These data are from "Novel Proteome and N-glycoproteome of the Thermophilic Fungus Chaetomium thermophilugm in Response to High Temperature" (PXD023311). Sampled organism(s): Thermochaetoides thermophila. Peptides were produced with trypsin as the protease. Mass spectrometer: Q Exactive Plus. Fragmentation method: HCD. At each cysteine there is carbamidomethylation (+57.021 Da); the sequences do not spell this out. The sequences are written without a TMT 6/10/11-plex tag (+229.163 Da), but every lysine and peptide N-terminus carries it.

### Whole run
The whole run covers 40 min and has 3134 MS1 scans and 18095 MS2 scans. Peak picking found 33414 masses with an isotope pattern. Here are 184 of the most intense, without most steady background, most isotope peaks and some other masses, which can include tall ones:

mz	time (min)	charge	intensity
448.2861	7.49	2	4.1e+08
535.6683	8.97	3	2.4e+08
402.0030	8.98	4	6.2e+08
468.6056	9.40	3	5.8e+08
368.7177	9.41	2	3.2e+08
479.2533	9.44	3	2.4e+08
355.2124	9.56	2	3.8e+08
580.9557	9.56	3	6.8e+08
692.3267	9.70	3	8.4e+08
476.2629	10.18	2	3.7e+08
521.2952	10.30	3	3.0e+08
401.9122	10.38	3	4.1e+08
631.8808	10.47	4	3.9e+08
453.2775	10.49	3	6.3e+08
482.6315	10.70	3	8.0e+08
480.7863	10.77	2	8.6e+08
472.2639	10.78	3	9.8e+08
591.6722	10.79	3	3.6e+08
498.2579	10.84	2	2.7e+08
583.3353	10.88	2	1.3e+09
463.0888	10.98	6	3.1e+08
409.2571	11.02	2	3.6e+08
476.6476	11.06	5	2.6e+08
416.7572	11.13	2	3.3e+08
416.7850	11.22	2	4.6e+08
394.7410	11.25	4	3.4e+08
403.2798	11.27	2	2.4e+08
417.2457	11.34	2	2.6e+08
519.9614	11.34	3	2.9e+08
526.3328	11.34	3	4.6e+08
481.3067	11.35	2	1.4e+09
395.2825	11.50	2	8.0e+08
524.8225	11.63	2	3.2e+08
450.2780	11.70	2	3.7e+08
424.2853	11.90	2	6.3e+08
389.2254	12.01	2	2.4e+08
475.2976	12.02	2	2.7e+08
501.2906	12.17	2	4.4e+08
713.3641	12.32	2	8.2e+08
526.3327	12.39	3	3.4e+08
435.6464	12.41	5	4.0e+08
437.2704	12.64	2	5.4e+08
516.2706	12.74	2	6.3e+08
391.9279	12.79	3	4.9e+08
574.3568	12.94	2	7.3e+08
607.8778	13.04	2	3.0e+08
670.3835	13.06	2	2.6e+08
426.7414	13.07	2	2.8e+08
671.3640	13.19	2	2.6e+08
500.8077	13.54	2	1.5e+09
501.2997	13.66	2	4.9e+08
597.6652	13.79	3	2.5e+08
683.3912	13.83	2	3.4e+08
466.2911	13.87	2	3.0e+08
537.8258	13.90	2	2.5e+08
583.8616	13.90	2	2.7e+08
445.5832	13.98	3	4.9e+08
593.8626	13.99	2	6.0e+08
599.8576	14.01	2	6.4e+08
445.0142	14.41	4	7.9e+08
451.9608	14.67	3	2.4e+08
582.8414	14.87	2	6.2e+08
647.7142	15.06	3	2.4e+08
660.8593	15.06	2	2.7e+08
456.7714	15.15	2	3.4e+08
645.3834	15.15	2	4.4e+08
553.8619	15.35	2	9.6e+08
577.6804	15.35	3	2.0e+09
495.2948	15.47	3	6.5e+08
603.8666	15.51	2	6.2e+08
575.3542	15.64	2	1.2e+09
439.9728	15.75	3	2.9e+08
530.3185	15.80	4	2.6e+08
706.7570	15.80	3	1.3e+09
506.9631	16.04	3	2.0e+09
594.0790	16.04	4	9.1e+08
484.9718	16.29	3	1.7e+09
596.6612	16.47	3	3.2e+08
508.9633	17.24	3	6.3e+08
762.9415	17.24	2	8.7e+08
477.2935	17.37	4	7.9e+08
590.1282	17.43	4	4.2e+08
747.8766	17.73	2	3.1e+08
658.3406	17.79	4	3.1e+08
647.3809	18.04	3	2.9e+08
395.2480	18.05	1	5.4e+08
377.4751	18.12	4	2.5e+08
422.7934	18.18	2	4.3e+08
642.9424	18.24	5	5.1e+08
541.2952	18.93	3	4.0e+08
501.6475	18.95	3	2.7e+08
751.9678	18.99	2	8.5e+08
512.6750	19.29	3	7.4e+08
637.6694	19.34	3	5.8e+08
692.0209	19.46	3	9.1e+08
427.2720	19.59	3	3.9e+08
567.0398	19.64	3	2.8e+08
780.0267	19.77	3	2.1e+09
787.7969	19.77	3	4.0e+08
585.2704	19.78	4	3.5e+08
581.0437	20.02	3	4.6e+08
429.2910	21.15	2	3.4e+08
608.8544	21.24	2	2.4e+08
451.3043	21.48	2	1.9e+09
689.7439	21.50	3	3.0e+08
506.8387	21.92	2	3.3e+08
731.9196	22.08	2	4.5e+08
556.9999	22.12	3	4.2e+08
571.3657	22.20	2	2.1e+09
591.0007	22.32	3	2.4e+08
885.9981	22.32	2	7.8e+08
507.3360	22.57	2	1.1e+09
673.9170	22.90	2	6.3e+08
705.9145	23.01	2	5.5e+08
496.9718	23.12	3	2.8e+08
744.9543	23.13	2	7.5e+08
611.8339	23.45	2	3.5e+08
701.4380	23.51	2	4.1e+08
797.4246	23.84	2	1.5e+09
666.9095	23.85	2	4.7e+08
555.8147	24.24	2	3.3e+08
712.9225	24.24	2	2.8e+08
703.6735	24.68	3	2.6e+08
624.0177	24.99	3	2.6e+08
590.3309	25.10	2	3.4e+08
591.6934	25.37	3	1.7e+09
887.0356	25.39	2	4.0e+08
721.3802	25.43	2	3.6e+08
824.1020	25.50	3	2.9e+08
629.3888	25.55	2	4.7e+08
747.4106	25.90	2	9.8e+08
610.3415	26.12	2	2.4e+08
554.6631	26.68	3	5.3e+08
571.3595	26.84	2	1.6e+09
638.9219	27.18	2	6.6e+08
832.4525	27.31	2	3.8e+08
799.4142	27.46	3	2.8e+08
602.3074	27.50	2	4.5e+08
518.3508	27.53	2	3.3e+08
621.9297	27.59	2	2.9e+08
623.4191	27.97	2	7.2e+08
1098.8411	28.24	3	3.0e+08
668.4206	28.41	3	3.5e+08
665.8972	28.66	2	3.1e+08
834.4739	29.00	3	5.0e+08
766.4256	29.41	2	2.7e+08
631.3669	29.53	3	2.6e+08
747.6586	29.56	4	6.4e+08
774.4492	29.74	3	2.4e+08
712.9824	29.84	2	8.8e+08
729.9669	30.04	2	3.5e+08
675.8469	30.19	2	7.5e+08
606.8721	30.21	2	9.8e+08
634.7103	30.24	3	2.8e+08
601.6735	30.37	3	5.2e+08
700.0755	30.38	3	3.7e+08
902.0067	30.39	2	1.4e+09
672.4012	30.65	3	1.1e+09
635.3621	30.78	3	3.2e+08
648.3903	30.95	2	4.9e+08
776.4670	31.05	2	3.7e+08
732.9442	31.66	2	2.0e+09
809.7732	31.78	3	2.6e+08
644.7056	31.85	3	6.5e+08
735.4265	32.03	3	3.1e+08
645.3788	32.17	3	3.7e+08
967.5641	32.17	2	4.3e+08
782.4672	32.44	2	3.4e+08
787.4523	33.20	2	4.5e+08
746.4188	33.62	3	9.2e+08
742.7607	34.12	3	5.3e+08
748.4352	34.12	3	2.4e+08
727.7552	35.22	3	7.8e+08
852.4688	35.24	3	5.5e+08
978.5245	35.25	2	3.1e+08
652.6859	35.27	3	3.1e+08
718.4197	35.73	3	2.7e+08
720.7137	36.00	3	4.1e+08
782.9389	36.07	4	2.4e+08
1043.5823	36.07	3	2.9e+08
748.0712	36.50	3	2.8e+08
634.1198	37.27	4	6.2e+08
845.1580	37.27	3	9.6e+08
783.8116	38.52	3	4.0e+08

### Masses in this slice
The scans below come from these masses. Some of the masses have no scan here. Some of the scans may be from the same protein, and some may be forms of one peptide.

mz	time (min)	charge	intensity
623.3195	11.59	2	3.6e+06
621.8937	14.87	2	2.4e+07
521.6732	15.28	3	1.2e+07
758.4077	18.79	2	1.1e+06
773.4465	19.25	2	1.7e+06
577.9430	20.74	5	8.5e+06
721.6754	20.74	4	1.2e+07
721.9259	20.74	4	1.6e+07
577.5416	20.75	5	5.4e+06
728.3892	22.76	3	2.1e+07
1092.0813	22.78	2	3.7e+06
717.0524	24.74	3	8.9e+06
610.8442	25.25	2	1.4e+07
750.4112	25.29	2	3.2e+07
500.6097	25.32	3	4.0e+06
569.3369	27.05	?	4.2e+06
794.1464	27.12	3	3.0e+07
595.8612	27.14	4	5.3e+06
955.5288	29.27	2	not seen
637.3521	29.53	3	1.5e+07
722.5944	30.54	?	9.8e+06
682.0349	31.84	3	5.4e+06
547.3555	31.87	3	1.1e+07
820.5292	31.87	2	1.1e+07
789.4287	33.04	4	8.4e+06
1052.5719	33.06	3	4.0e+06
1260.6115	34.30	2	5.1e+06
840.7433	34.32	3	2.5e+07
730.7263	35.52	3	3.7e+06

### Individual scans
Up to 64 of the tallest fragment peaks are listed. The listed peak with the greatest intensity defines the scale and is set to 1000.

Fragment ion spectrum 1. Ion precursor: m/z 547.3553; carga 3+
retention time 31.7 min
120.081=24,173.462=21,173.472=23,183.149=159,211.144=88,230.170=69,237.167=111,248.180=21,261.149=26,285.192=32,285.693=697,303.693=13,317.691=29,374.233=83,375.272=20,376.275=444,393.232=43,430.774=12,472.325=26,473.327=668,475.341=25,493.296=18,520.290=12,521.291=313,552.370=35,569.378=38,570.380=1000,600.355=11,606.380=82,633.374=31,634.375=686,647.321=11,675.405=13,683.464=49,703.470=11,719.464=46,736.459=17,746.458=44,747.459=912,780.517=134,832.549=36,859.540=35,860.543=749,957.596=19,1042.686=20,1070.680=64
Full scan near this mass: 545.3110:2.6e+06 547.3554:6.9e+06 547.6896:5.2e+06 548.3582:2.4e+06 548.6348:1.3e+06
Marked peaks:
570.380,y3
747.459,b4
860.543,b5
285.693,y3^2
634.375,b3
473.327,y2
376.275,y1
521.291,b2
183.149,int. LP-28
780.517,y5
237.167,y2^2
211.144,int. LP
606.380,a3
230.170,tag ion
1070.680,b7
683.464,y4
719.464,a4
393.232,b1
832.549,a5
552.370,y3-18
1042.686,a7
957.596,b6
493.296,a2
Rank 1: YQILLPLPPK
Certainty: firm
From: 26S proteasome regulatory subunit 7 homolog (CTHT_0054470, G0SBR1, Chaetomium thermophilum)

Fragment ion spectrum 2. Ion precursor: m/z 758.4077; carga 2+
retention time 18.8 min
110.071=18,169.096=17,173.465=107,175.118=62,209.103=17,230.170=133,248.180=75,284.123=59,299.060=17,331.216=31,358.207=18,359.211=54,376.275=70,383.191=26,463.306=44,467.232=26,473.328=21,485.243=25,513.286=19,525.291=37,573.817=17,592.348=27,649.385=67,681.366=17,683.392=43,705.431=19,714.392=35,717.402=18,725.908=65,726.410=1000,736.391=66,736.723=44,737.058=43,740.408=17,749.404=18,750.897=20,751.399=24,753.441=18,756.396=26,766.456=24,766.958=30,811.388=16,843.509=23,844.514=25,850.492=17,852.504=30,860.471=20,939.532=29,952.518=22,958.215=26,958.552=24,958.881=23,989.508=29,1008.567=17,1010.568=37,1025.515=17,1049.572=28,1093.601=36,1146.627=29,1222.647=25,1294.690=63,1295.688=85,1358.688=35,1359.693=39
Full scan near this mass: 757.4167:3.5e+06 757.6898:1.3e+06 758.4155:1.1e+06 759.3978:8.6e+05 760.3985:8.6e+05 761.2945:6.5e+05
Marked peaks:
726.410,precursor-64^2
230.170,tag ion
376.275,y1
359.211,b1
463.306,y2
1010.568,y7
1093.601,y8-64
331.216,a1
852.504,y5
989.508,b7-64
939.532,y6
592.348,y3
860.471,b6-64
705.431,y4
513.286,b3-64
749.404,precursor-18^2
811.388,b5
Rank 1: EM[+15.9949]ASFIESK
Certainty: good
From: Putative GTP binding protein (CTHT_0012160, G0S131, Chaetomium thermophilum)

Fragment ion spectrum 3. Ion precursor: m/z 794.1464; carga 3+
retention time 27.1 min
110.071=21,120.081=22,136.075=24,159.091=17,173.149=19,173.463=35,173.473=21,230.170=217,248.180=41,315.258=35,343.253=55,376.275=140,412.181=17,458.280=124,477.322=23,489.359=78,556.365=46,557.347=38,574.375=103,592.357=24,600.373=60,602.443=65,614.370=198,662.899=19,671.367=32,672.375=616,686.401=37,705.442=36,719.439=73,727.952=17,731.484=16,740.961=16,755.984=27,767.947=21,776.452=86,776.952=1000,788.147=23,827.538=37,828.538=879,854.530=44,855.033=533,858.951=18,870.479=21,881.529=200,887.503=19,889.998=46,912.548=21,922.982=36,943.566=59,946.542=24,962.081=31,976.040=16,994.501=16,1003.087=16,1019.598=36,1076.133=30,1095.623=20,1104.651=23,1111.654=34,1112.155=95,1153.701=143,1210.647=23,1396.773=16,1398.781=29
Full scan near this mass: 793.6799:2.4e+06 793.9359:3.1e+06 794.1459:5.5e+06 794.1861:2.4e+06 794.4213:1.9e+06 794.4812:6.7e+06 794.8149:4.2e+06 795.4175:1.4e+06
Marked peaks:
776.952,b10^2
828.538,y5
672.375,b4
855.033,y11^2
230.170,tag ion
881.529,int. PTKPID
614.370,b7^2
1153.701,y8
376.275,y1
458.280,b2
489.359,y2
719.439,b9^2
602.443,y3
943.566,y6
343.253,b1
556.365,int. PTK
889.998,b12^2
557.347,b3
1019.598,y14^2
315.258,a1
962.081,y13^2
755.984,y9^2
946.542,b13^2
788.147,precursor-18^3
912.548,y12^2
870.479,b6
767.947,b10-18^2
662.899,b8^2
731.484,y4
1003.087,b14^2
Rank 1: IDVDPTKPIDPEILK
Certainty: firm
From: Cation-transporting ATPase-like protein (CTHT_0032200, G0S4Z4, Chaetomium thermophilum)

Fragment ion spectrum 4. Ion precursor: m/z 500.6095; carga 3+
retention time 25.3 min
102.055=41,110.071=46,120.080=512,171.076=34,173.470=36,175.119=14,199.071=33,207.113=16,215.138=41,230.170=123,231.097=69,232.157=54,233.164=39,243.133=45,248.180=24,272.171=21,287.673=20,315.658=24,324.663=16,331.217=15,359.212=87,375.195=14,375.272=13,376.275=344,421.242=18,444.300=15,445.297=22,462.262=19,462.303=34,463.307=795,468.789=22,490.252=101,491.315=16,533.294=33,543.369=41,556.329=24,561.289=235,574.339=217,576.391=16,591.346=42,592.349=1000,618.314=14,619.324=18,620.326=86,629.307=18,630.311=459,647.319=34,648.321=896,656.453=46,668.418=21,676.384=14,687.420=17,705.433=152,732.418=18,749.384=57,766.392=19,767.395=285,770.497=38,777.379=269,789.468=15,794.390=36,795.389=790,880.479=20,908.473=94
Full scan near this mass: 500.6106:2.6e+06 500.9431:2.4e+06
Relative to scan 2, this peptide measures about 15.99 Da lighter. Recurring here: scan 2's b1, y1, y2, y3 and y4. Shifted by that mass: scan 2's b5 to 795.389.
Marked peaks:
592.349,y3
648.321,b4
463.307,y2
795.389,b5
120.080,imm. F
630.311,b4-18
376.275,y1
767.395,a5
777.379,b5-18
561.289,b3
574.339,y3-18
705.433,y4
230.170,tag ion
490.252,b2
908.473,b6
359.212,b1
620.326,a4
232.157,y2^2
243.133,int. IE
102.055,imm. E
215.138,int. IE-28
533.294,a3
445.297,y2-18
880.479,a6
287.673,y3-18^2
462.262,a2
687.420,y4-18
331.217,a1
Rank 1: EMASFIESK
Certainty: firm
From: Putative GTP binding protein (CTHT_0012160, G0S131, Chaetomium thermophilum)

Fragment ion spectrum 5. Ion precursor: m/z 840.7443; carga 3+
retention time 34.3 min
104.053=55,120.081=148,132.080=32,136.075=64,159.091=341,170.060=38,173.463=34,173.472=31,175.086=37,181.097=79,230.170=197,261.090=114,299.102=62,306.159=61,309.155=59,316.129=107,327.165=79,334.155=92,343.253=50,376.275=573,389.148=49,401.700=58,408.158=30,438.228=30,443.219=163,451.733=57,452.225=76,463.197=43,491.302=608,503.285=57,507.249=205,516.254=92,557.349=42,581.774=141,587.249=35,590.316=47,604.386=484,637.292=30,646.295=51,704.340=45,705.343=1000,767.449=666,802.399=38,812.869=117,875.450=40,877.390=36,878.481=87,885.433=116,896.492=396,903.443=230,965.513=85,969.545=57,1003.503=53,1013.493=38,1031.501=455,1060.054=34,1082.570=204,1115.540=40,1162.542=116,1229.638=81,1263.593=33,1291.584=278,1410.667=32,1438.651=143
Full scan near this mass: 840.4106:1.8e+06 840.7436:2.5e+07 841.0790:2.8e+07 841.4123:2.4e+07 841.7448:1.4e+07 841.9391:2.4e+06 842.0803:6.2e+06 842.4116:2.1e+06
Marked peaks:
705.343,b4
767.449,y4
491.302,y2
376.275,y1
604.386,y3
1031.501,b7
896.492,y5
159.091,imm. W
1291.584,b9
903.443,b6
1082.570,y6
230.170,tag ion
120.081,imm. F
1438.651,b10
885.433,b6-18
1162.542,b8
261.090,int. ME
316.129,int. WE
334.155,int. FW
878.481,y5-18
1229.638,y7
327.165,int. PTQ
136.075,imm. Y
306.159,int. FW-28
309.155,int. PTQ-18
503.285,b2
104.053,imm. M
1003.503,a7
343.253,b1
389.148,int. QME
590.316,b3
463.197,int. EFW
875.450,a6
1013.493,b7-18
802.399,b5
587.249,int. PTQME
1263.593,a9
408.158,int. MEF
Rank 1: LCSDPTQMEFWEYLDK
Certainty: firm
From: Globin-sensor domain-containing protein (CTHT_0003760, G0RZQ1, Chaetomium thermophilum)

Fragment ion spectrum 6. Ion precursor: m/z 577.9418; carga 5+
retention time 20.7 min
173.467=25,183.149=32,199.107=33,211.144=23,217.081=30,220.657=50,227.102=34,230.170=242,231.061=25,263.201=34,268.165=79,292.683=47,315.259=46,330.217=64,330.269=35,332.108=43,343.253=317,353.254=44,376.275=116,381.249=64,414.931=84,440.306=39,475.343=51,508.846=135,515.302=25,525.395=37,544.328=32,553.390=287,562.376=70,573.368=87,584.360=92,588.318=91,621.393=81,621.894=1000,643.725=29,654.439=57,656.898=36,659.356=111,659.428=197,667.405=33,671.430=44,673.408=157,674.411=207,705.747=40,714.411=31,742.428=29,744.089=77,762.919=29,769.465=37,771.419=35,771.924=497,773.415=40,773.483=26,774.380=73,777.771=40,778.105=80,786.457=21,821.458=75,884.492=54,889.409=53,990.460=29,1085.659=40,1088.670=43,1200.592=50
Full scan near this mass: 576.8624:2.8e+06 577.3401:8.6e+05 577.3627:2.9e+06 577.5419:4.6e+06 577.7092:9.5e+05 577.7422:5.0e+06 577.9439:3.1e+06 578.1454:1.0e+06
Marked peaks:
621.894,y7^2
771.924,b10^2
343.253,b1
553.390,b3
230.170,tag ion
659.428,y4
508.846,y5^2
376.275,y1
659.356,int. DDAK
584.360,int. PEK
588.318,int. KDD
573.368,y6^2
414.931,y7^3
778.105,y15^3+i
744.089,y14^3
821.458,b11^2
562.376,y3
330.217,y4^2
654.439,b4
884.492,b6
475.343,y2
315.259,a1
671.430,y8^2
332.108,int. TDD
777.771,y15^3
705.747,y13^3
440.306,b2
769.465,b5
525.395,a3
656.898,b8^2
227.102,int. PE
199.107,int. PE-28
667.405,y12^3
183.149,int. PI-28
544.328,int. DAK
714.411,b9^2
217.081,int. TD
643.725,y11^3
762.919,b10-18^2
742.428,b14^3
231.061,int. DD
211.144,int. PI
786.457,y10^2
Rank 1: LPITDDAKDDVPEKPSVK via the M+2 peak
Certainty: firm
From: Uncharacterized protein (CTHT_0054070, G0SBM1, Chaetomium thermophilum)

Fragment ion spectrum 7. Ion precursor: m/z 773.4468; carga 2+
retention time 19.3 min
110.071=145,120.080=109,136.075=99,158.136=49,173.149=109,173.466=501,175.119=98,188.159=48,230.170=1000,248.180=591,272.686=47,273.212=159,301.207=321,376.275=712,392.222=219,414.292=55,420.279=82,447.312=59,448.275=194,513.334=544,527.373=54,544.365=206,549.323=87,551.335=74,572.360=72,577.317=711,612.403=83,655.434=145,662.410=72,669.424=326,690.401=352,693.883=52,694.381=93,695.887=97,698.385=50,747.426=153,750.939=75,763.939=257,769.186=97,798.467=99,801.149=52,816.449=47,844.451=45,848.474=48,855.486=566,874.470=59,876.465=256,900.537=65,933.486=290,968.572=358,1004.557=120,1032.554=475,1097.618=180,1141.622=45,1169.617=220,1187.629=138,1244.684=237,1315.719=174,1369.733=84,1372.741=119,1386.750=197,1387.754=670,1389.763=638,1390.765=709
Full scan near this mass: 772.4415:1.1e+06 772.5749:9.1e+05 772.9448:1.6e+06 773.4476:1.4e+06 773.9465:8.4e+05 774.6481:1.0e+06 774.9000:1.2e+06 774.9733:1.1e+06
Marked peaks:
230.170,tag ion
376.275,y1
577.317,b3
855.486,y6
513.334,y2
1032.554,b8
968.572,y7
690.401,b4
669.424,y4
301.207,b1
933.486,b7
763.939,precursor-18^2
876.465,b6
1244.684,y9
1169.617,b9
448.275,b2
1097.618,y8
273.212,a1
747.426,b5
110.071,imm. H
1004.557,a8
120.080,imm. F
798.467,y5
549.323,a3
612.403,y3
420.279,a2
662.410,a4
848.474,a6
1141.622,a9
Rank 1: AFEIGEGVHK via the M+1 peak
Certainty: firm
From: Serine-threonine kinase receptor-associated protein (CTHT_0004040, G0RZS7, Chaetomium thermophilum)

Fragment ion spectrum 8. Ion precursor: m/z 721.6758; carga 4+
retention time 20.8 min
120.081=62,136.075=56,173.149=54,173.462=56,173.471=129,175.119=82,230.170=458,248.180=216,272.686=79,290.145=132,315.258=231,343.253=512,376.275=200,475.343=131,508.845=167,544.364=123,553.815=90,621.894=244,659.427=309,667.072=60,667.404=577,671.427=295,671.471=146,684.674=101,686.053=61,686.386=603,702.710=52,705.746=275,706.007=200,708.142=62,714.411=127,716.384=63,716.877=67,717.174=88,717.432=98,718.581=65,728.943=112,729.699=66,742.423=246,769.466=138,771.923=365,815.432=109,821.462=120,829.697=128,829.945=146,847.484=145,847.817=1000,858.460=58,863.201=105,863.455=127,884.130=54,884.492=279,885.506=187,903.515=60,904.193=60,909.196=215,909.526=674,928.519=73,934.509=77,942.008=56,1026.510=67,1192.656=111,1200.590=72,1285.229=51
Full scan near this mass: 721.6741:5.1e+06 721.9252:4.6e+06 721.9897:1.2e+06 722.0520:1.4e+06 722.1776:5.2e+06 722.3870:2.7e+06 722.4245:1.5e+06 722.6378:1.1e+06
Marked peaks:
847.817,y17^3
667.404,y12^3
343.253,b1
230.170,tag ion
771.923,b10^2
659.427,y4
671.427,y8^2
884.492,b6
705.746,y13^3
742.423,b14^3
621.894,y7^2
315.258,a1
376.275,y1
508.845,y5^2
769.466,b5
475.343,y2
714.411,b9^2
544.364,y3-18
821.462,b11^2
728.943,y9^2
717.174,precursor-18^4
272.686,y3-18^2
934.509,b13^2
Rank 1: LPITDDAKDDVPEKPSVK
Certainty: firm
From: Uncharacterized protein (CTHT_0054070, G0SBM1, Chaetomium thermophilum)

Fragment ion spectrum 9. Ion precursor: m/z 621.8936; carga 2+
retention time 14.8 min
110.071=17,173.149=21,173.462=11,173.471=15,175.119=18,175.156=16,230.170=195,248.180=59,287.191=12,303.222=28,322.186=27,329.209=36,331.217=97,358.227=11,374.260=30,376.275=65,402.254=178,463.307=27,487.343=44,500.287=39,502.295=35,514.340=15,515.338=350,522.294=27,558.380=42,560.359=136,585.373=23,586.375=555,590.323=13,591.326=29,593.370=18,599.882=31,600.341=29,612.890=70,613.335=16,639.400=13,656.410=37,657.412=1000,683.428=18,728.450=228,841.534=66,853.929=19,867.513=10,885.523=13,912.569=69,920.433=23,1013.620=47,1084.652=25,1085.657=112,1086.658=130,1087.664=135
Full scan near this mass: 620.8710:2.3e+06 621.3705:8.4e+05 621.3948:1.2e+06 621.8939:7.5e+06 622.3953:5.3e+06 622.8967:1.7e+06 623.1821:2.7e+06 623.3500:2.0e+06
Marked peaks:
657.412,y4
586.375,b4
515.338,b3
728.450,y5
230.170,tag ion
402.254,b2
560.359,y3
331.217,b1
612.890,precursor-18^2
912.569,y7
841.534,y6
376.275,y1
487.343,a3
558.380,a4
329.209,y4^2
374.260,a2
303.222,a1
463.307,y2
683.428,b5
639.400,y4-18
867.513,b7
Rank 1: TALAPPSK
Certainty: firm
From: Putative GTP binding protein (CTHT_0012160, G0S131, Chaetomium thermophilum)

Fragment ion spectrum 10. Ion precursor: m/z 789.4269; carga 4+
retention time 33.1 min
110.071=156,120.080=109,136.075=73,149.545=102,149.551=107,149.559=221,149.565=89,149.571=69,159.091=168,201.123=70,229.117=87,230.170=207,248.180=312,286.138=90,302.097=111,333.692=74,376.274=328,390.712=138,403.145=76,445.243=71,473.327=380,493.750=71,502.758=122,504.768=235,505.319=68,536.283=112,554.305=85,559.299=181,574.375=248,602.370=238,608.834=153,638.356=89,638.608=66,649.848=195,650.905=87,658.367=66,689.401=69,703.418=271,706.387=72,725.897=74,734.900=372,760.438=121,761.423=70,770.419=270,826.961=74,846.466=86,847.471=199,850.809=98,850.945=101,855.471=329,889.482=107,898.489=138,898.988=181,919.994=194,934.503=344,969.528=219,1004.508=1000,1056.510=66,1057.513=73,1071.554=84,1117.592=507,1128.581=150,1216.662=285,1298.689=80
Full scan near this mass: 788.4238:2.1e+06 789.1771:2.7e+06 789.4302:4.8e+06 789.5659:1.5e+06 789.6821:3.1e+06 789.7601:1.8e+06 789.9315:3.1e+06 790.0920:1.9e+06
Marked peaks:
1004.508,b8
1117.592,b9
473.327,y2
734.900,y13^2
934.503,y7
855.471,y16^2
376.274,y1
1216.662,b10
703.418,b5
770.419,y14^2
574.375,y3
602.370,b4
969.528,y18^2
230.170,tag ion
847.471,y6
649.848,y11^2
919.994,y17^2
110.071,imm. H
1128.581,y9
760.438,b6
536.283,y8^2
302.097,int. GED
889.482,b7
286.138,int. VEG
229.117,int. DL
846.466,y16-18^2
1071.554,y8
1298.689,y11
403.145,int. TGED
826.961,y15^2
725.897,y13-18^2
706.387,y12^2
201.123,int. DL-28
689.401,y4
Rank 1: TGTLTGEDLVVEGIAGLGLGHSGTDTPK via the M+1 peak
Certainty: firm
From: Cation-transporting ATPase-like protein (CTHT_0032200, G0S4Z4, Chaetomium thermophilum)

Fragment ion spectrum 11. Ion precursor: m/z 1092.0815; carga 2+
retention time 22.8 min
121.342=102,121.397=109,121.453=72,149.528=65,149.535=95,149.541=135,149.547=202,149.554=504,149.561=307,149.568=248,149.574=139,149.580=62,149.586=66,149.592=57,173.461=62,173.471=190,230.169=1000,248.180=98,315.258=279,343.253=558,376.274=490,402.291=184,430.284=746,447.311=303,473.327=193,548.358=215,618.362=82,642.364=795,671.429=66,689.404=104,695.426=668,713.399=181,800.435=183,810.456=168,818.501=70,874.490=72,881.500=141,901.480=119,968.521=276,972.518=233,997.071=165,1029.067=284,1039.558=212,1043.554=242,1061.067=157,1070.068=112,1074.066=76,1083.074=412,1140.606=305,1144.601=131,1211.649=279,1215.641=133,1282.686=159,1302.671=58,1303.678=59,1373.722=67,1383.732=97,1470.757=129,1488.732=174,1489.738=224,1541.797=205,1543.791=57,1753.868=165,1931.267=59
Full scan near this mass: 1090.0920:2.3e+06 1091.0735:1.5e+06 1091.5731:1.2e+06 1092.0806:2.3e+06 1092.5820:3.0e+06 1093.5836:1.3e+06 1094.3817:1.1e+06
Marked peaks:
230.169,tag ion
642.364,b4
430.284,b2
695.426,y4
343.253,b1
376.274,y1
1083.074,precursor-18^2
1140.606,y9
447.311,y2
315.258,a1
1211.649,y10
968.521,y7
1043.554,b9
972.518,b8
1489.738,b14+i
548.358,y3
1039.558,y8
1541.797,y14
402.291,a2
800.435,b6
713.399,b5
1488.732,b14
810.456,y5
1753.868,y16
1282.686,y11
1215.641,b11
1144.601,b10
1470.757,y13
901.480,b7
1383.732,y12
1303.678,b12+i
1302.671,b12
Rank 1: LSPDASTAATASADFTAK
Certainty: firm
From: Serine-threonine kinase receptor-associated protein (CTHT_0004040, G0RZS7, Chaetomium thermophilum)

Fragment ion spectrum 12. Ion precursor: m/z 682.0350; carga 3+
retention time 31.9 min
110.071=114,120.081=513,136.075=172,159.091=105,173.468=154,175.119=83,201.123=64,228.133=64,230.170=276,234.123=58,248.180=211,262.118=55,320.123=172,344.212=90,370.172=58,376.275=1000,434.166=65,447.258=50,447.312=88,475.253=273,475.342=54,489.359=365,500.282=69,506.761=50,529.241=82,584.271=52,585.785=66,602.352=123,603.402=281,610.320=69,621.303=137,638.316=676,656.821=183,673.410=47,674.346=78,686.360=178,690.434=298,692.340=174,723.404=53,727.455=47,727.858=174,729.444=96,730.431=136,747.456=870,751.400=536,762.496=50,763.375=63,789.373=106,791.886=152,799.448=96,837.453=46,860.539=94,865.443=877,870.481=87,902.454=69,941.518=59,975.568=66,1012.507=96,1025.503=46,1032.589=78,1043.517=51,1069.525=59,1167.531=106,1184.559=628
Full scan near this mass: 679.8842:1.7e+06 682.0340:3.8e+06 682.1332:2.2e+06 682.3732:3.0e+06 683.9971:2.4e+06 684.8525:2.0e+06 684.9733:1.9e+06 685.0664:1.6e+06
Marked peaks:
376.275,y1
865.443,b5
747.456,y5
638.316,b3
1184.559,b8
751.400,b4
120.081,imm. F
489.359,y2
690.434,y4
603.402,y3
230.170,tag ion
475.253,b2
320.123,int. FGD
136.075,imm. Y
730.431,y5-17
1167.531,b8-17
729.444,y5-18
1012.507,b6
860.539,y6
344.212,b1
1032.589,y8
610.320,a3
975.568,y7
434.166,int. NFGD
228.133,int. LN
1069.525,b7
234.123,int. NF-28
262.118,int. NF
723.404,a4
447.258,a2
673.410,y4-17
837.453,a5
Rank 1: NMYLNFGDLGSNIK
Certainty: firm
From: Vacuolar protein sorting-associated protein 45 (CTHT_0023980, G0S539, Chaetomium thermophilum)

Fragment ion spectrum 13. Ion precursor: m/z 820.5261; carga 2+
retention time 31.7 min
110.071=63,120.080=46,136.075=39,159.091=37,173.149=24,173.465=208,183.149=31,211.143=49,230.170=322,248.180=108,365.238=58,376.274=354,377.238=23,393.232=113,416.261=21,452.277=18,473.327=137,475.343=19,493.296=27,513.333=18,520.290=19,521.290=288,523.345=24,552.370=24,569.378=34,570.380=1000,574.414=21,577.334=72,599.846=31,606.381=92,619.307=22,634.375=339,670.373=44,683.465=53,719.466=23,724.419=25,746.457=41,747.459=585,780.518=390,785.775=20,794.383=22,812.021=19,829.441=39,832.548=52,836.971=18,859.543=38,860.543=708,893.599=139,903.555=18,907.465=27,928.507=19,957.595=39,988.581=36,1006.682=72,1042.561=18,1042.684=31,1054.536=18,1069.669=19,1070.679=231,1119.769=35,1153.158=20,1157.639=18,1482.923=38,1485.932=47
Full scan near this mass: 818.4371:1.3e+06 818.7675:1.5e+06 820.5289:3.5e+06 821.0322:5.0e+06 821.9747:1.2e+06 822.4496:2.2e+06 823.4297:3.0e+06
The same neutral mass as scan 1, at another charge and at about the same time. The peaks in common include scan 1's b5, b6, b7, y1, y2, y3, y4 and y5.
Marked peaks:
570.380,y3
860.543,b5
747.459,b4
780.518,y5
376.274,y1
634.375,b3
230.170,tag ion
521.290,b2
1070.679,b7
893.599,y6
473.327,y2
393.232,b1
606.381,a3
1006.682,y7
365.238,a1
683.465,y4
832.548,a5
211.143,int. LP
957.595,b6
136.075,imm. Y
1119.769,y8
183.149,int. LP-28
1042.684,a7
493.296,a2
552.370,y3-18
719.466,a4
812.021,precursor-17^2
Rank 1: YQILLPLPPK
Certainty: firm
From: 26S proteasome regulatory subunit 7 homolog (CTHT_0054470, G0SBR1, Chaetomium thermophilum)

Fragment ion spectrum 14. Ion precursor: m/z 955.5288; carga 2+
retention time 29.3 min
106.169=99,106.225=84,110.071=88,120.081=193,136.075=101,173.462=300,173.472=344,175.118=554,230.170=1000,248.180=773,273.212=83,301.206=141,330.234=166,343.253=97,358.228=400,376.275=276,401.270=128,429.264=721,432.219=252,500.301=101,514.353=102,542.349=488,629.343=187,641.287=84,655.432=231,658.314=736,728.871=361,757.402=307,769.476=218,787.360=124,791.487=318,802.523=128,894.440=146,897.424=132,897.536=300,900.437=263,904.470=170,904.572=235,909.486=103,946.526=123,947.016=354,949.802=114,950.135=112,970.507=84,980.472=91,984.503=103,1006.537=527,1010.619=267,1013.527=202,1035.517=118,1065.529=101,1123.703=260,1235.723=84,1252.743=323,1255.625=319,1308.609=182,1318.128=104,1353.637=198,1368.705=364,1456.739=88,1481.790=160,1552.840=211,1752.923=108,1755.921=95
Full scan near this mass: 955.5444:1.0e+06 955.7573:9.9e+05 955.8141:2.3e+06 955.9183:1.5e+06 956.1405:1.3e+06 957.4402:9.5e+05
Marked peaks:
230.170,tag ion
658.314,y6
429.264,b2
175.118,y1
542.349,b3
358.228,b1
1368.705,y12
947.016,precursor-17^2
1252.743,b9
1255.625,y11
897.536,b6
1010.619,b7
900.437,y8
1123.703,b8
432.219,y4
655.432,b4
769.476,b5
1552.840,y14
1013.527,y9
330.234,a1
1481.790,y13
401.270,a2
787.360,y7
946.526,precursor-18^2
514.353,a3
1235.723,b9-17
641.287,y6-17
Rank 1: QAILNQILEPEAADR
Certainty: firm
From: Uncharacterized protein (CTHT_0013120, G0S1C6, Chaetomium thermophilum)
Looks chimeric with: LLTYAIPPGEYSK, 2+, precursor 955.55. Ions: y1 376.275, b5 791.487, b6 904.572, y6 909.486, y7 1006.537

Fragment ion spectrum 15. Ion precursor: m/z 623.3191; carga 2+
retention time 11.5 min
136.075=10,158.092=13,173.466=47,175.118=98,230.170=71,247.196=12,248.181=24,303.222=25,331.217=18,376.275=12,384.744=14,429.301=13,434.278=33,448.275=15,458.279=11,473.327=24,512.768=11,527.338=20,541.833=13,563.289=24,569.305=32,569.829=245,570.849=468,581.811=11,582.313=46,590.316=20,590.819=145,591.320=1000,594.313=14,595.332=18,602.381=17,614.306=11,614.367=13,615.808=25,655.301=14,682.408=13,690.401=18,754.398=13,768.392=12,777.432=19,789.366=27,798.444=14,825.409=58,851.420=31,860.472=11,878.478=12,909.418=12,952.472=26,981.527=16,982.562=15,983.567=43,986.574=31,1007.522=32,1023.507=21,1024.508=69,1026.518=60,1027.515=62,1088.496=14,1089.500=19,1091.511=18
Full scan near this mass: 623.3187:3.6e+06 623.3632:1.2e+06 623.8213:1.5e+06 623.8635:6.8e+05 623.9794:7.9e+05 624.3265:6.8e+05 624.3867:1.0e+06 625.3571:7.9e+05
Marked peaks:
591.320,precursor-64^2
175.118,y1
230.170,tag ion
1007.522,b7-64
851.420,y7-64
303.222,a1
527.338,b3-64
777.432,b5-64
331.217,b1
690.401,b4-64
655.301,y5
754.398,b4
158.092,y1-17
878.478,b6-64
768.392,y6
136.075,imm. Y
Rank 1: TM[+15.9949]IYSTER
Certainty: good
From: Cation-transporting ATPase-like protein (CTHT_0032200, G0S4Z4, Chaetomium thermophilum)

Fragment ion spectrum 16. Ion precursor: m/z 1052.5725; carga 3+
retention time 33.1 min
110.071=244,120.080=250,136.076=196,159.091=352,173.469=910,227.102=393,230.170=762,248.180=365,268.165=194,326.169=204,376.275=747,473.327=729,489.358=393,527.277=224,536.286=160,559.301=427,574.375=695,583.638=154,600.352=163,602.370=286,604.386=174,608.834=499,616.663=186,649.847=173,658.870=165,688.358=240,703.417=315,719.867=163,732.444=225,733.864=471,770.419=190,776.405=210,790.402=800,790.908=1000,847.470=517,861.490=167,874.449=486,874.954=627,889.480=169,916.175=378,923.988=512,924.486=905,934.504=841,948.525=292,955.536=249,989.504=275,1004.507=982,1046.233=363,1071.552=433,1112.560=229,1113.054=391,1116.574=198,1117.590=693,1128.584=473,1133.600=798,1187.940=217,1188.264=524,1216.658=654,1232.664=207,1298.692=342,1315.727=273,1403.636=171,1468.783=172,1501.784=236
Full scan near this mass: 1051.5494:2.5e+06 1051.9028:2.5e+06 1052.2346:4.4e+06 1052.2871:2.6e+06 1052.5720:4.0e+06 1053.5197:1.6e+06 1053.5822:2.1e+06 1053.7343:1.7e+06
Marked peaks:
1004.507,b8
934.504,y7
230.170,tag ion
376.275,y1
473.327,y2
574.375,y3
1117.590,b9
1216.658,b10
847.470,y6
1128.584,y9
1071.552,y8
1046.233,precursor-17^3
1298.692,y11
703.417,b5
602.370,b4
1315.727,b11
110.071,imm. H
1501.784,b13
527.277,y8-18^2
770.419,y14^2
649.847,y11^2
1468.783,y13
889.480,b7
861.490,a7
536.286,y8^2
Rank 1: TGTLTGEDLVVEGIAGLGLGHSGTDTPK via the M+2 peak
Certainty: firm
From: Cation-transporting ATPase-like protein (CTHT_0032200, G0S4Z4, Chaetomium thermophilum)

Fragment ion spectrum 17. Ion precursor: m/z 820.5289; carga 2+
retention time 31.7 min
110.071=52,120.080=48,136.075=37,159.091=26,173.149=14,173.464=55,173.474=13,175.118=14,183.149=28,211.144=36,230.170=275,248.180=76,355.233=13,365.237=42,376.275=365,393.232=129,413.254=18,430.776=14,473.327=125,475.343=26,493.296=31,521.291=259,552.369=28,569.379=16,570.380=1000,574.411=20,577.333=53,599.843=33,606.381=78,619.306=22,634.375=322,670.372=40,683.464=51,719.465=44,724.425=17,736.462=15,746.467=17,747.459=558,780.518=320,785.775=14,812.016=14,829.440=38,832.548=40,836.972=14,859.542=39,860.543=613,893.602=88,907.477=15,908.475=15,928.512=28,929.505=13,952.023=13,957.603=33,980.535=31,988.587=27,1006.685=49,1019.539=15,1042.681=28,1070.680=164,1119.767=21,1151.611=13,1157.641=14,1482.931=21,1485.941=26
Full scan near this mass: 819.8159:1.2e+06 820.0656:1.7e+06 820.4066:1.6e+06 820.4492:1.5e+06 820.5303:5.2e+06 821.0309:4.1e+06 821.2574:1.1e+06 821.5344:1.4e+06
The same neutral mass as scan 1, in a different charge state and at about the same time. The peaks in common include that scan's b5, b6, b7, y1, y2, y3, y4 and y5.
Marked peaks:
570.380,y3
860.543,b5
747.459,b4
376.275,y1
634.375,b3
780.518,y5
230.170,tag ion
521.291,b2
1070.680,b7
393.232,b1
473.327,y2
893.602,y6
606.381,a3
683.464,y4
1006.685,y7
719.465,a4
365.237,a1
832.548,a5
136.075,imm. Y
211.144,int. LP
957.603,b6
493.296,a2
1042.681,a7
183.149,int. LP-28
552.369,y3-18
1119.767,y8
812.016,precursor-17^2
355.233,int. QIL
Rank 1: YQILLPLPPK
Certainty: firm
From: 26S proteasome regulatory subunit 7 homolog (CTHT_0054470, G0SBR1, Chaetomium thermophilum)

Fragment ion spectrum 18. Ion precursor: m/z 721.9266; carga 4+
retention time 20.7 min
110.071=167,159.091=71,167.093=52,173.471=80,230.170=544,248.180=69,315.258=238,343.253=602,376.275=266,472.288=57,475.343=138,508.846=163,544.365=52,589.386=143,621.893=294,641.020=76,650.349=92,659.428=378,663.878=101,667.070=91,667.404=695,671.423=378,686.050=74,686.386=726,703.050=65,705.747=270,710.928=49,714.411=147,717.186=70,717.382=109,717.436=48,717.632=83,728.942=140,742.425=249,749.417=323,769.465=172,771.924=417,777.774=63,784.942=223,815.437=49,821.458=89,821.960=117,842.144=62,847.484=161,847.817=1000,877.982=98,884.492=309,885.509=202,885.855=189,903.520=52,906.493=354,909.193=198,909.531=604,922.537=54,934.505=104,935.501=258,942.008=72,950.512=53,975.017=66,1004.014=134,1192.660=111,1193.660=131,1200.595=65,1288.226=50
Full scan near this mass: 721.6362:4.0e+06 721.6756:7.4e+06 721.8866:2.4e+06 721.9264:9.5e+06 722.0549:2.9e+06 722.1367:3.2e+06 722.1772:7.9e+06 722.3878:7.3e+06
Marked peaks:
847.817,y17^3
667.404,y12^3
343.253,b1
230.170,tag ion
771.924,b10^2
659.428,y4
671.423,y8^2
884.492,b6
621.893,y7^2
705.747,y13^3
376.275,y1
742.425,b14^3
315.258,a1
769.465,b5
508.846,y5^2
714.411,b9^2
728.942,y9^2
475.343,y2
821.960,b11^2+i
934.505,b13^2
821.458,b11^2
777.774,y15^3
544.365,y3-18
Rank 1: LPITDDAKDDVPEKPSVK via the M+1 peak
Certainty: firm
From: Uncharacterized protein (CTHT_0054070, G0SBM1, Chaetomium thermophilum)

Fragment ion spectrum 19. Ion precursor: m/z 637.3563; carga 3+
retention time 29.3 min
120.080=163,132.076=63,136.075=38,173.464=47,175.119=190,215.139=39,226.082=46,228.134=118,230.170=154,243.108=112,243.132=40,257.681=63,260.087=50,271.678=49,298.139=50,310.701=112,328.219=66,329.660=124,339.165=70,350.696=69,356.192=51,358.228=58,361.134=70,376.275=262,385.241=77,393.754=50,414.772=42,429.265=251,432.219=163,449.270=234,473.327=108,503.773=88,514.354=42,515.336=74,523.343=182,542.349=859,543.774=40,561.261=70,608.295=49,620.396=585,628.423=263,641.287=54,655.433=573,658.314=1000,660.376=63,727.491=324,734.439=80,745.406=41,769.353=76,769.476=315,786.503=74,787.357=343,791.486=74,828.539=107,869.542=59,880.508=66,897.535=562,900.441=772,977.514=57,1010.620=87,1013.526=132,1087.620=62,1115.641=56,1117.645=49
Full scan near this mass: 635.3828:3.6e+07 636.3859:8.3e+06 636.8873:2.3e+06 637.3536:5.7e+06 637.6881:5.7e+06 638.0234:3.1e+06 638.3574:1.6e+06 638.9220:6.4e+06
The same neutral mass as scan 14, in a different charge state and at about the same time. The peaks in common include that scan's b6, b7, y1, y4, y6, y7, y8 and y9.
Marked peaks:
658.314,y6
542.349,b3
900.441,y8
655.433,b4
897.535,b6
787.357,y7
769.476,b5
429.265,b2
175.119,y1
432.219,y4
230.170,tag ion
1013.526,y9
329.660,y6^2
228.134,int. LN
243.108,int. NQ
1010.620,b7
769.353,y7-18
561.261,y5
880.508,b6-17
869.542,a6
358.228,b1
641.287,y6-17
356.192,int. LNQ
298.139,int. PEA
514.354,a3
243.132,int. LE
215.139,int. LE-28
Rank 1: QAILNQILEPEAADR
Certainty: firm
From: Uncharacterized protein (CTHT_0013120, G0S1C6, Chaetomium thermophilum)

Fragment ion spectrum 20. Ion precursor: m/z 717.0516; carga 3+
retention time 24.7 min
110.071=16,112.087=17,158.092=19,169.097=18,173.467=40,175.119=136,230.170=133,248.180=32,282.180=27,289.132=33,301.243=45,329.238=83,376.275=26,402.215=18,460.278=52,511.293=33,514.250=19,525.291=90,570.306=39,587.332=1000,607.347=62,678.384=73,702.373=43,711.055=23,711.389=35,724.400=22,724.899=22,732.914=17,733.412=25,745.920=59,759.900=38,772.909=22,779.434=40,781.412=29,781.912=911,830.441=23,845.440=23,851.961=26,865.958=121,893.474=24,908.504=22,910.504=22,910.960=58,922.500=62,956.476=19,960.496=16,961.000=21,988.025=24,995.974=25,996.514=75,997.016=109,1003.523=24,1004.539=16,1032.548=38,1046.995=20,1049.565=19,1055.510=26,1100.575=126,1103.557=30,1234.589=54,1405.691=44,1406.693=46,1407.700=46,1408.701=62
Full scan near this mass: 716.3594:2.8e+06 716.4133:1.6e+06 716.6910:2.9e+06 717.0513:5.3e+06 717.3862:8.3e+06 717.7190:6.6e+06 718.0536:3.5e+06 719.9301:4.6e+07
Marked peaks:
587.332,y5
781.912,b12^2
175.119,y1
230.170,tag ion
1100.575,y10
865.958,b14^2
525.291,b7^2
329.238,b1
678.384,b4
922.500,b15^2
607.347,b3
910.960,y16^2
460.278,b2
301.243,a1
779.434,b5
570.306,y5-17
1032.548,b7-17
711.389,precursor-18^3+i
289.132,y2-17
282.180,int. PAL
893.474,b6
1003.523,y9
988.025,b16^2
711.055,precursor-18^3
830.441,b13^2
845.440,y15^2
772.909,b12-18^2
724.899,b11^2+i
724.400,b11^2
514.250,int. PSTLD
158.092,y1-17
1049.565,b7
169.097,int. PA
402.215,y3-17
112.087,imm. R-17
Rank 1: VMFATNRPSTLDPALMR
Certainty: firm
From: 26S proteasome regulatory subunit 7 homolog (CTHT_0054470, G0SBR1, Chaetomium thermophilum)

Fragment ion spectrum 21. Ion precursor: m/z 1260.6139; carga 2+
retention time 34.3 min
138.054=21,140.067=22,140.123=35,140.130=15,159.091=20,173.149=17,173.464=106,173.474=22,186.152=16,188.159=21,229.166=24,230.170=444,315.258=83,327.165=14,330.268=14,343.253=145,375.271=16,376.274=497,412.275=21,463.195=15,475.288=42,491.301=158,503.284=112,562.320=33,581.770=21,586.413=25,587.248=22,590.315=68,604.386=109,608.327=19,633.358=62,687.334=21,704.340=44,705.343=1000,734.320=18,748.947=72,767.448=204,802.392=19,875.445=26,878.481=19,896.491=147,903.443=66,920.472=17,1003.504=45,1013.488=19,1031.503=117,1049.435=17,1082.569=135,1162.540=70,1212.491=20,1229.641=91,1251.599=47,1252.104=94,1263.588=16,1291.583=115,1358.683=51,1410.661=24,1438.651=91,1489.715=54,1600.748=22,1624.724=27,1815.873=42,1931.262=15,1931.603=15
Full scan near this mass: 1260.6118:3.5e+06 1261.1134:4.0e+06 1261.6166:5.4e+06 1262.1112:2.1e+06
Same neutral mass as scan 5, in a different charge state and at about the same time. The peaks in common include scan 5's b10, y1, y2, y3, y4, y5, y6 and y7.
Marked peaks:
705.343,b4
376.274,y1
230.170,tag ion
767.448,y4
491.301,y2
896.491,y5
343.253,b1
1082.569,y6
1031.503,b7
1291.583,b9
503.284,b2
604.386,y3
1252.104,precursor-17^2
1229.641,y7
1438.651,b10
315.258,a1
1162.540,b8
590.315,b3
903.443,b6
1489.715,y9
1358.683,y8
1251.599,precursor-18^2
1003.504,a7
1815.873,y12
475.288,a2
562.320,a3
1624.724,b11
875.445,a6
1410.661,a10
587.248,int. PTQME
1600.748,y10-17
687.334,b4-18
159.091,imm. W
802.392,b5
878.481,y5-18
1013.488,b7-18
734.320,int. PTQMEF
1263.588,a9
463.195,int. EFW
327.165,int. PTQ
Rank 1: LCSDPTQMEFWEYLDK
Certainty: firm
From: Globin-sensor domain-containing protein (CTHT_0003760, G0RZQ1, Chaetomium thermophilum)

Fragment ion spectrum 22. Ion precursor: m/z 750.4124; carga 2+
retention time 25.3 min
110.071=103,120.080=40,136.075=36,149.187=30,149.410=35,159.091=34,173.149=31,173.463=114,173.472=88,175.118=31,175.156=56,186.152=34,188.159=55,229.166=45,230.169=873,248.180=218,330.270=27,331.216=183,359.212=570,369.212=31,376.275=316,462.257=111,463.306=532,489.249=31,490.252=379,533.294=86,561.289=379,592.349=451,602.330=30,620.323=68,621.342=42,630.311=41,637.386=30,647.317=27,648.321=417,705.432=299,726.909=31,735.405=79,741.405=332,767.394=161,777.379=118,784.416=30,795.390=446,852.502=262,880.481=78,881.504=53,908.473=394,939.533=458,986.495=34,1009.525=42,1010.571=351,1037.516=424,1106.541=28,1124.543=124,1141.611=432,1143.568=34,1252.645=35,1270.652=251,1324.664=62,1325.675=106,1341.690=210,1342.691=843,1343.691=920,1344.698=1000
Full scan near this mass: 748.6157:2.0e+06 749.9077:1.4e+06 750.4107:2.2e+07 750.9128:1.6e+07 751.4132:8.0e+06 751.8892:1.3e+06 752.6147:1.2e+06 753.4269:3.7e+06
The same neutral mass as scan 4, in a different charge state and at about the same time. The peaks in common include that scan's b3, b4, b5, b6, y1, y2, y3 and y4.
Marked peaks:
230.169,tag ion
359.212,b1
463.306,y2
939.533,y6
592.349,y3
795.390,b5
1141.611,y8
1037.516,b7
648.321,b4
908.473,b6
490.252,b2
561.289,b3
1010.571,y7
741.405,precursor-18^2
376.275,y1
705.432,y4
852.502,y5
331.216,a1
767.394,a5
1124.543,b8
777.379,b5-18
462.257,a2
533.294,a3
880.481,a6
620.323,a4
1009.525,a7
630.311,b4-18
120.080,imm. F
1106.541,b8-18
Rank 1: EMASFIESK
Certainty: firm
From: Putative GTP binding protein (CTHT_0012160, G0S131, Chaetomium thermophilum)

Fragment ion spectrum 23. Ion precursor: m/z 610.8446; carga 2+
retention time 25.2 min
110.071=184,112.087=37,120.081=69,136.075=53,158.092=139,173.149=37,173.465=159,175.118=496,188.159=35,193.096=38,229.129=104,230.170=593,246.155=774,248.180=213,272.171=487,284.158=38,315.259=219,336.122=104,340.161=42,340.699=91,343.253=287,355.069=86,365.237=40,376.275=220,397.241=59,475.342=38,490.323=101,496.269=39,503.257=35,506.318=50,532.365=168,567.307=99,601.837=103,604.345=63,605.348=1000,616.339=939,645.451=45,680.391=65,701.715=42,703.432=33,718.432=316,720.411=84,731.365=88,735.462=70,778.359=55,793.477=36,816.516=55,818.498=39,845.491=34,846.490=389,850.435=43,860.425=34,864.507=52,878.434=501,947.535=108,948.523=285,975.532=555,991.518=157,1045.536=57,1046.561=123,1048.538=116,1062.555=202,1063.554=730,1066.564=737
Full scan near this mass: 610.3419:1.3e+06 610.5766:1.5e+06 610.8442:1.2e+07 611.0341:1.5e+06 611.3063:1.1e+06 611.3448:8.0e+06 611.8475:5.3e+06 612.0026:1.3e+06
Marked peaks:
605.348,b3
616.339,y5
246.155,y2
230.170,tag ion
975.532,b6
878.434,y7
175.118,y1
846.490,b5
718.432,b4
343.253,b1
315.259,a1
158.092,y1-17
1046.561,b7
947.535,a6
229.129,y2-17
601.837,precursor-18^2
490.323,b2
731.365,y6
120.081,imm. F
818.498,a5
112.087,imm. R-17
503.257,y4
860.425,y7-18
Rank 1: IFDLQEAR
Certainty: firm
From: Serine-threonine kinase receptor-associated protein (CTHT_0004040, G0RZS7, Chaetomium thermophilum)

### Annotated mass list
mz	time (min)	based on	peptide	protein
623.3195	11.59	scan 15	TM[+15.9949]IYSTER	Cation-transporting ATPase-like protein (G0S4Z4)
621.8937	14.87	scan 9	TALAPPSK	Putative GTP binding protein (G0S131)
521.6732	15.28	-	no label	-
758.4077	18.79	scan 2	EM[+15.9949]ASFIESK	Putative GTP binding protein (G0S131)
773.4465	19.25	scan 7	AFEIGEGVHK via the M+1 peak	Serine-threonine kinase receptor-associated protein (G0RZS7)
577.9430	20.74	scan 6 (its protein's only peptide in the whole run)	LPITDDAKDDVPEKPSVK via the M+2 peak	Uncharacterized protein (G0SBM1) (rests on one peptide)
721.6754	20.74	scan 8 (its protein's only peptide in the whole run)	LPITDDAKDDVPEKPSVK	Uncharacterized protein (G0SBM1) (rests on one peptide)
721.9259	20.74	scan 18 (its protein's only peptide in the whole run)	LPITDDAKDDVPEKPSVK via the M+1 peak	Uncharacterized protein (G0SBM1) (rests on one peptide)
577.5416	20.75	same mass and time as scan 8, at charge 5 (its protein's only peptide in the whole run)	LPITDDAKDDVPEKPSVK	Uncharacterized protein (G0SBM1) (rests on one peptide)
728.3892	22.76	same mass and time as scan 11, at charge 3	LSPDASTAATASADFTAK	Serine-threonine kinase receptor-associated protein (G0RZS7)
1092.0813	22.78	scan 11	LSPDASTAATASADFTAK	Serine-threonine kinase receptor-associated protein (G0RZS7)
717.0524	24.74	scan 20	VMFATNRPSTLDPALMR	26S proteasome regulatory subunit 7 homolog (G0SBR1)
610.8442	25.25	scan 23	IFDLQEAR	Serine-threonine kinase receptor-associated protein (G0RZS7)
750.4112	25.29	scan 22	EMASFIESK	Putative GTP binding protein (G0S131)
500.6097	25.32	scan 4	EMASFIESK	Putative GTP binding protein (G0S131)
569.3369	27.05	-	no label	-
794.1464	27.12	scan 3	IDVDPTKPIDPEILK	Cation-transporting ATPase-like protein (G0S4Z4)
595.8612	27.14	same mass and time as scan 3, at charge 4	IDVDPTKPIDPEILK	Cation-transporting ATPase-like protein (G0S4Z4)
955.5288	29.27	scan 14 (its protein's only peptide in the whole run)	QAILNQILEPEAADR	Uncharacterized protein (G0S1C6) (rests on one peptide)
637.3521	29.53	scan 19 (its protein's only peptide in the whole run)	QAILNQILEPEAADR	Uncharacterized protein (G0S1C6) (rests on one peptide)
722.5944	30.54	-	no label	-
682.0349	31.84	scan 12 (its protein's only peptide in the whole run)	NMYLNFGDLGSNIK	Vacuolar protein sorting-associated protein 45 (G0S539) (rests on one peptide)
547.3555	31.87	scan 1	YQILLPLPPK	26S proteasome regulatory subunit 7 homolog (G0SBR1)
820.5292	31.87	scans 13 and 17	YQILLPLPPK	26S proteasome regulatory subunit 7 homolog (G0SBR1)
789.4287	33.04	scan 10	TGTLTGEDLVVEGIAGLGLGHSGTDTPK via the M+1 peak	Cation-transporting ATPase-like protein (G0S4Z4)
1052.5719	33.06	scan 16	TGTLTGEDLVVEGIAGLGLGHSGTDTPK via the M+2 peak	Cation-transporting ATPase-like protein (G0S4Z4)
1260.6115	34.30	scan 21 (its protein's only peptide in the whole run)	LCSDPTQMEFWEYLDK	Globin-sensor domain-containing protein (G0RZQ1) (rests on one peptide)
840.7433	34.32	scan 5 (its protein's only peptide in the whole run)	LCSDPTQMEFWEYLDK	Globin-sensor domain-containing protein (G0RZQ1) (rests on one peptide)
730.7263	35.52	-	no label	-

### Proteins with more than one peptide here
- Scans 1, 13, 17 and 20: 2 peptides of 26S proteasome regulatory subunit 7 homolog (CTHT_0054470, G0SBR1, Chaetomium thermophilum). These scans cover residues 149-158 and 319-335 of its 435 residues.
- Scans 2, 4, 9 and 22: 2 peptides of Putative GTP binding protein (CTHT_0012160, G0S131, Chaetomium thermophilum). These scans cover residues 168-175 and 232-240 of its 525 residues.
- Scans 3, 10, 15 and 16: 3 peptides of Cation-transporting ATPase-like protein (CTHT_0032200, G0S4Z4, Chaetomium thermophilum). These scans cover residues 396-403, 501-528 and 788-802 of its 1328 residues.
- Scans 7, 11 and 23: 3 peptides of Serine-threonine kinase receptor-associated protein (CTHT_0004040, G0RZS7, Chaetomium thermophilum). These scans cover residues 72-89, 132-139 and 161-170 of its 354 residues.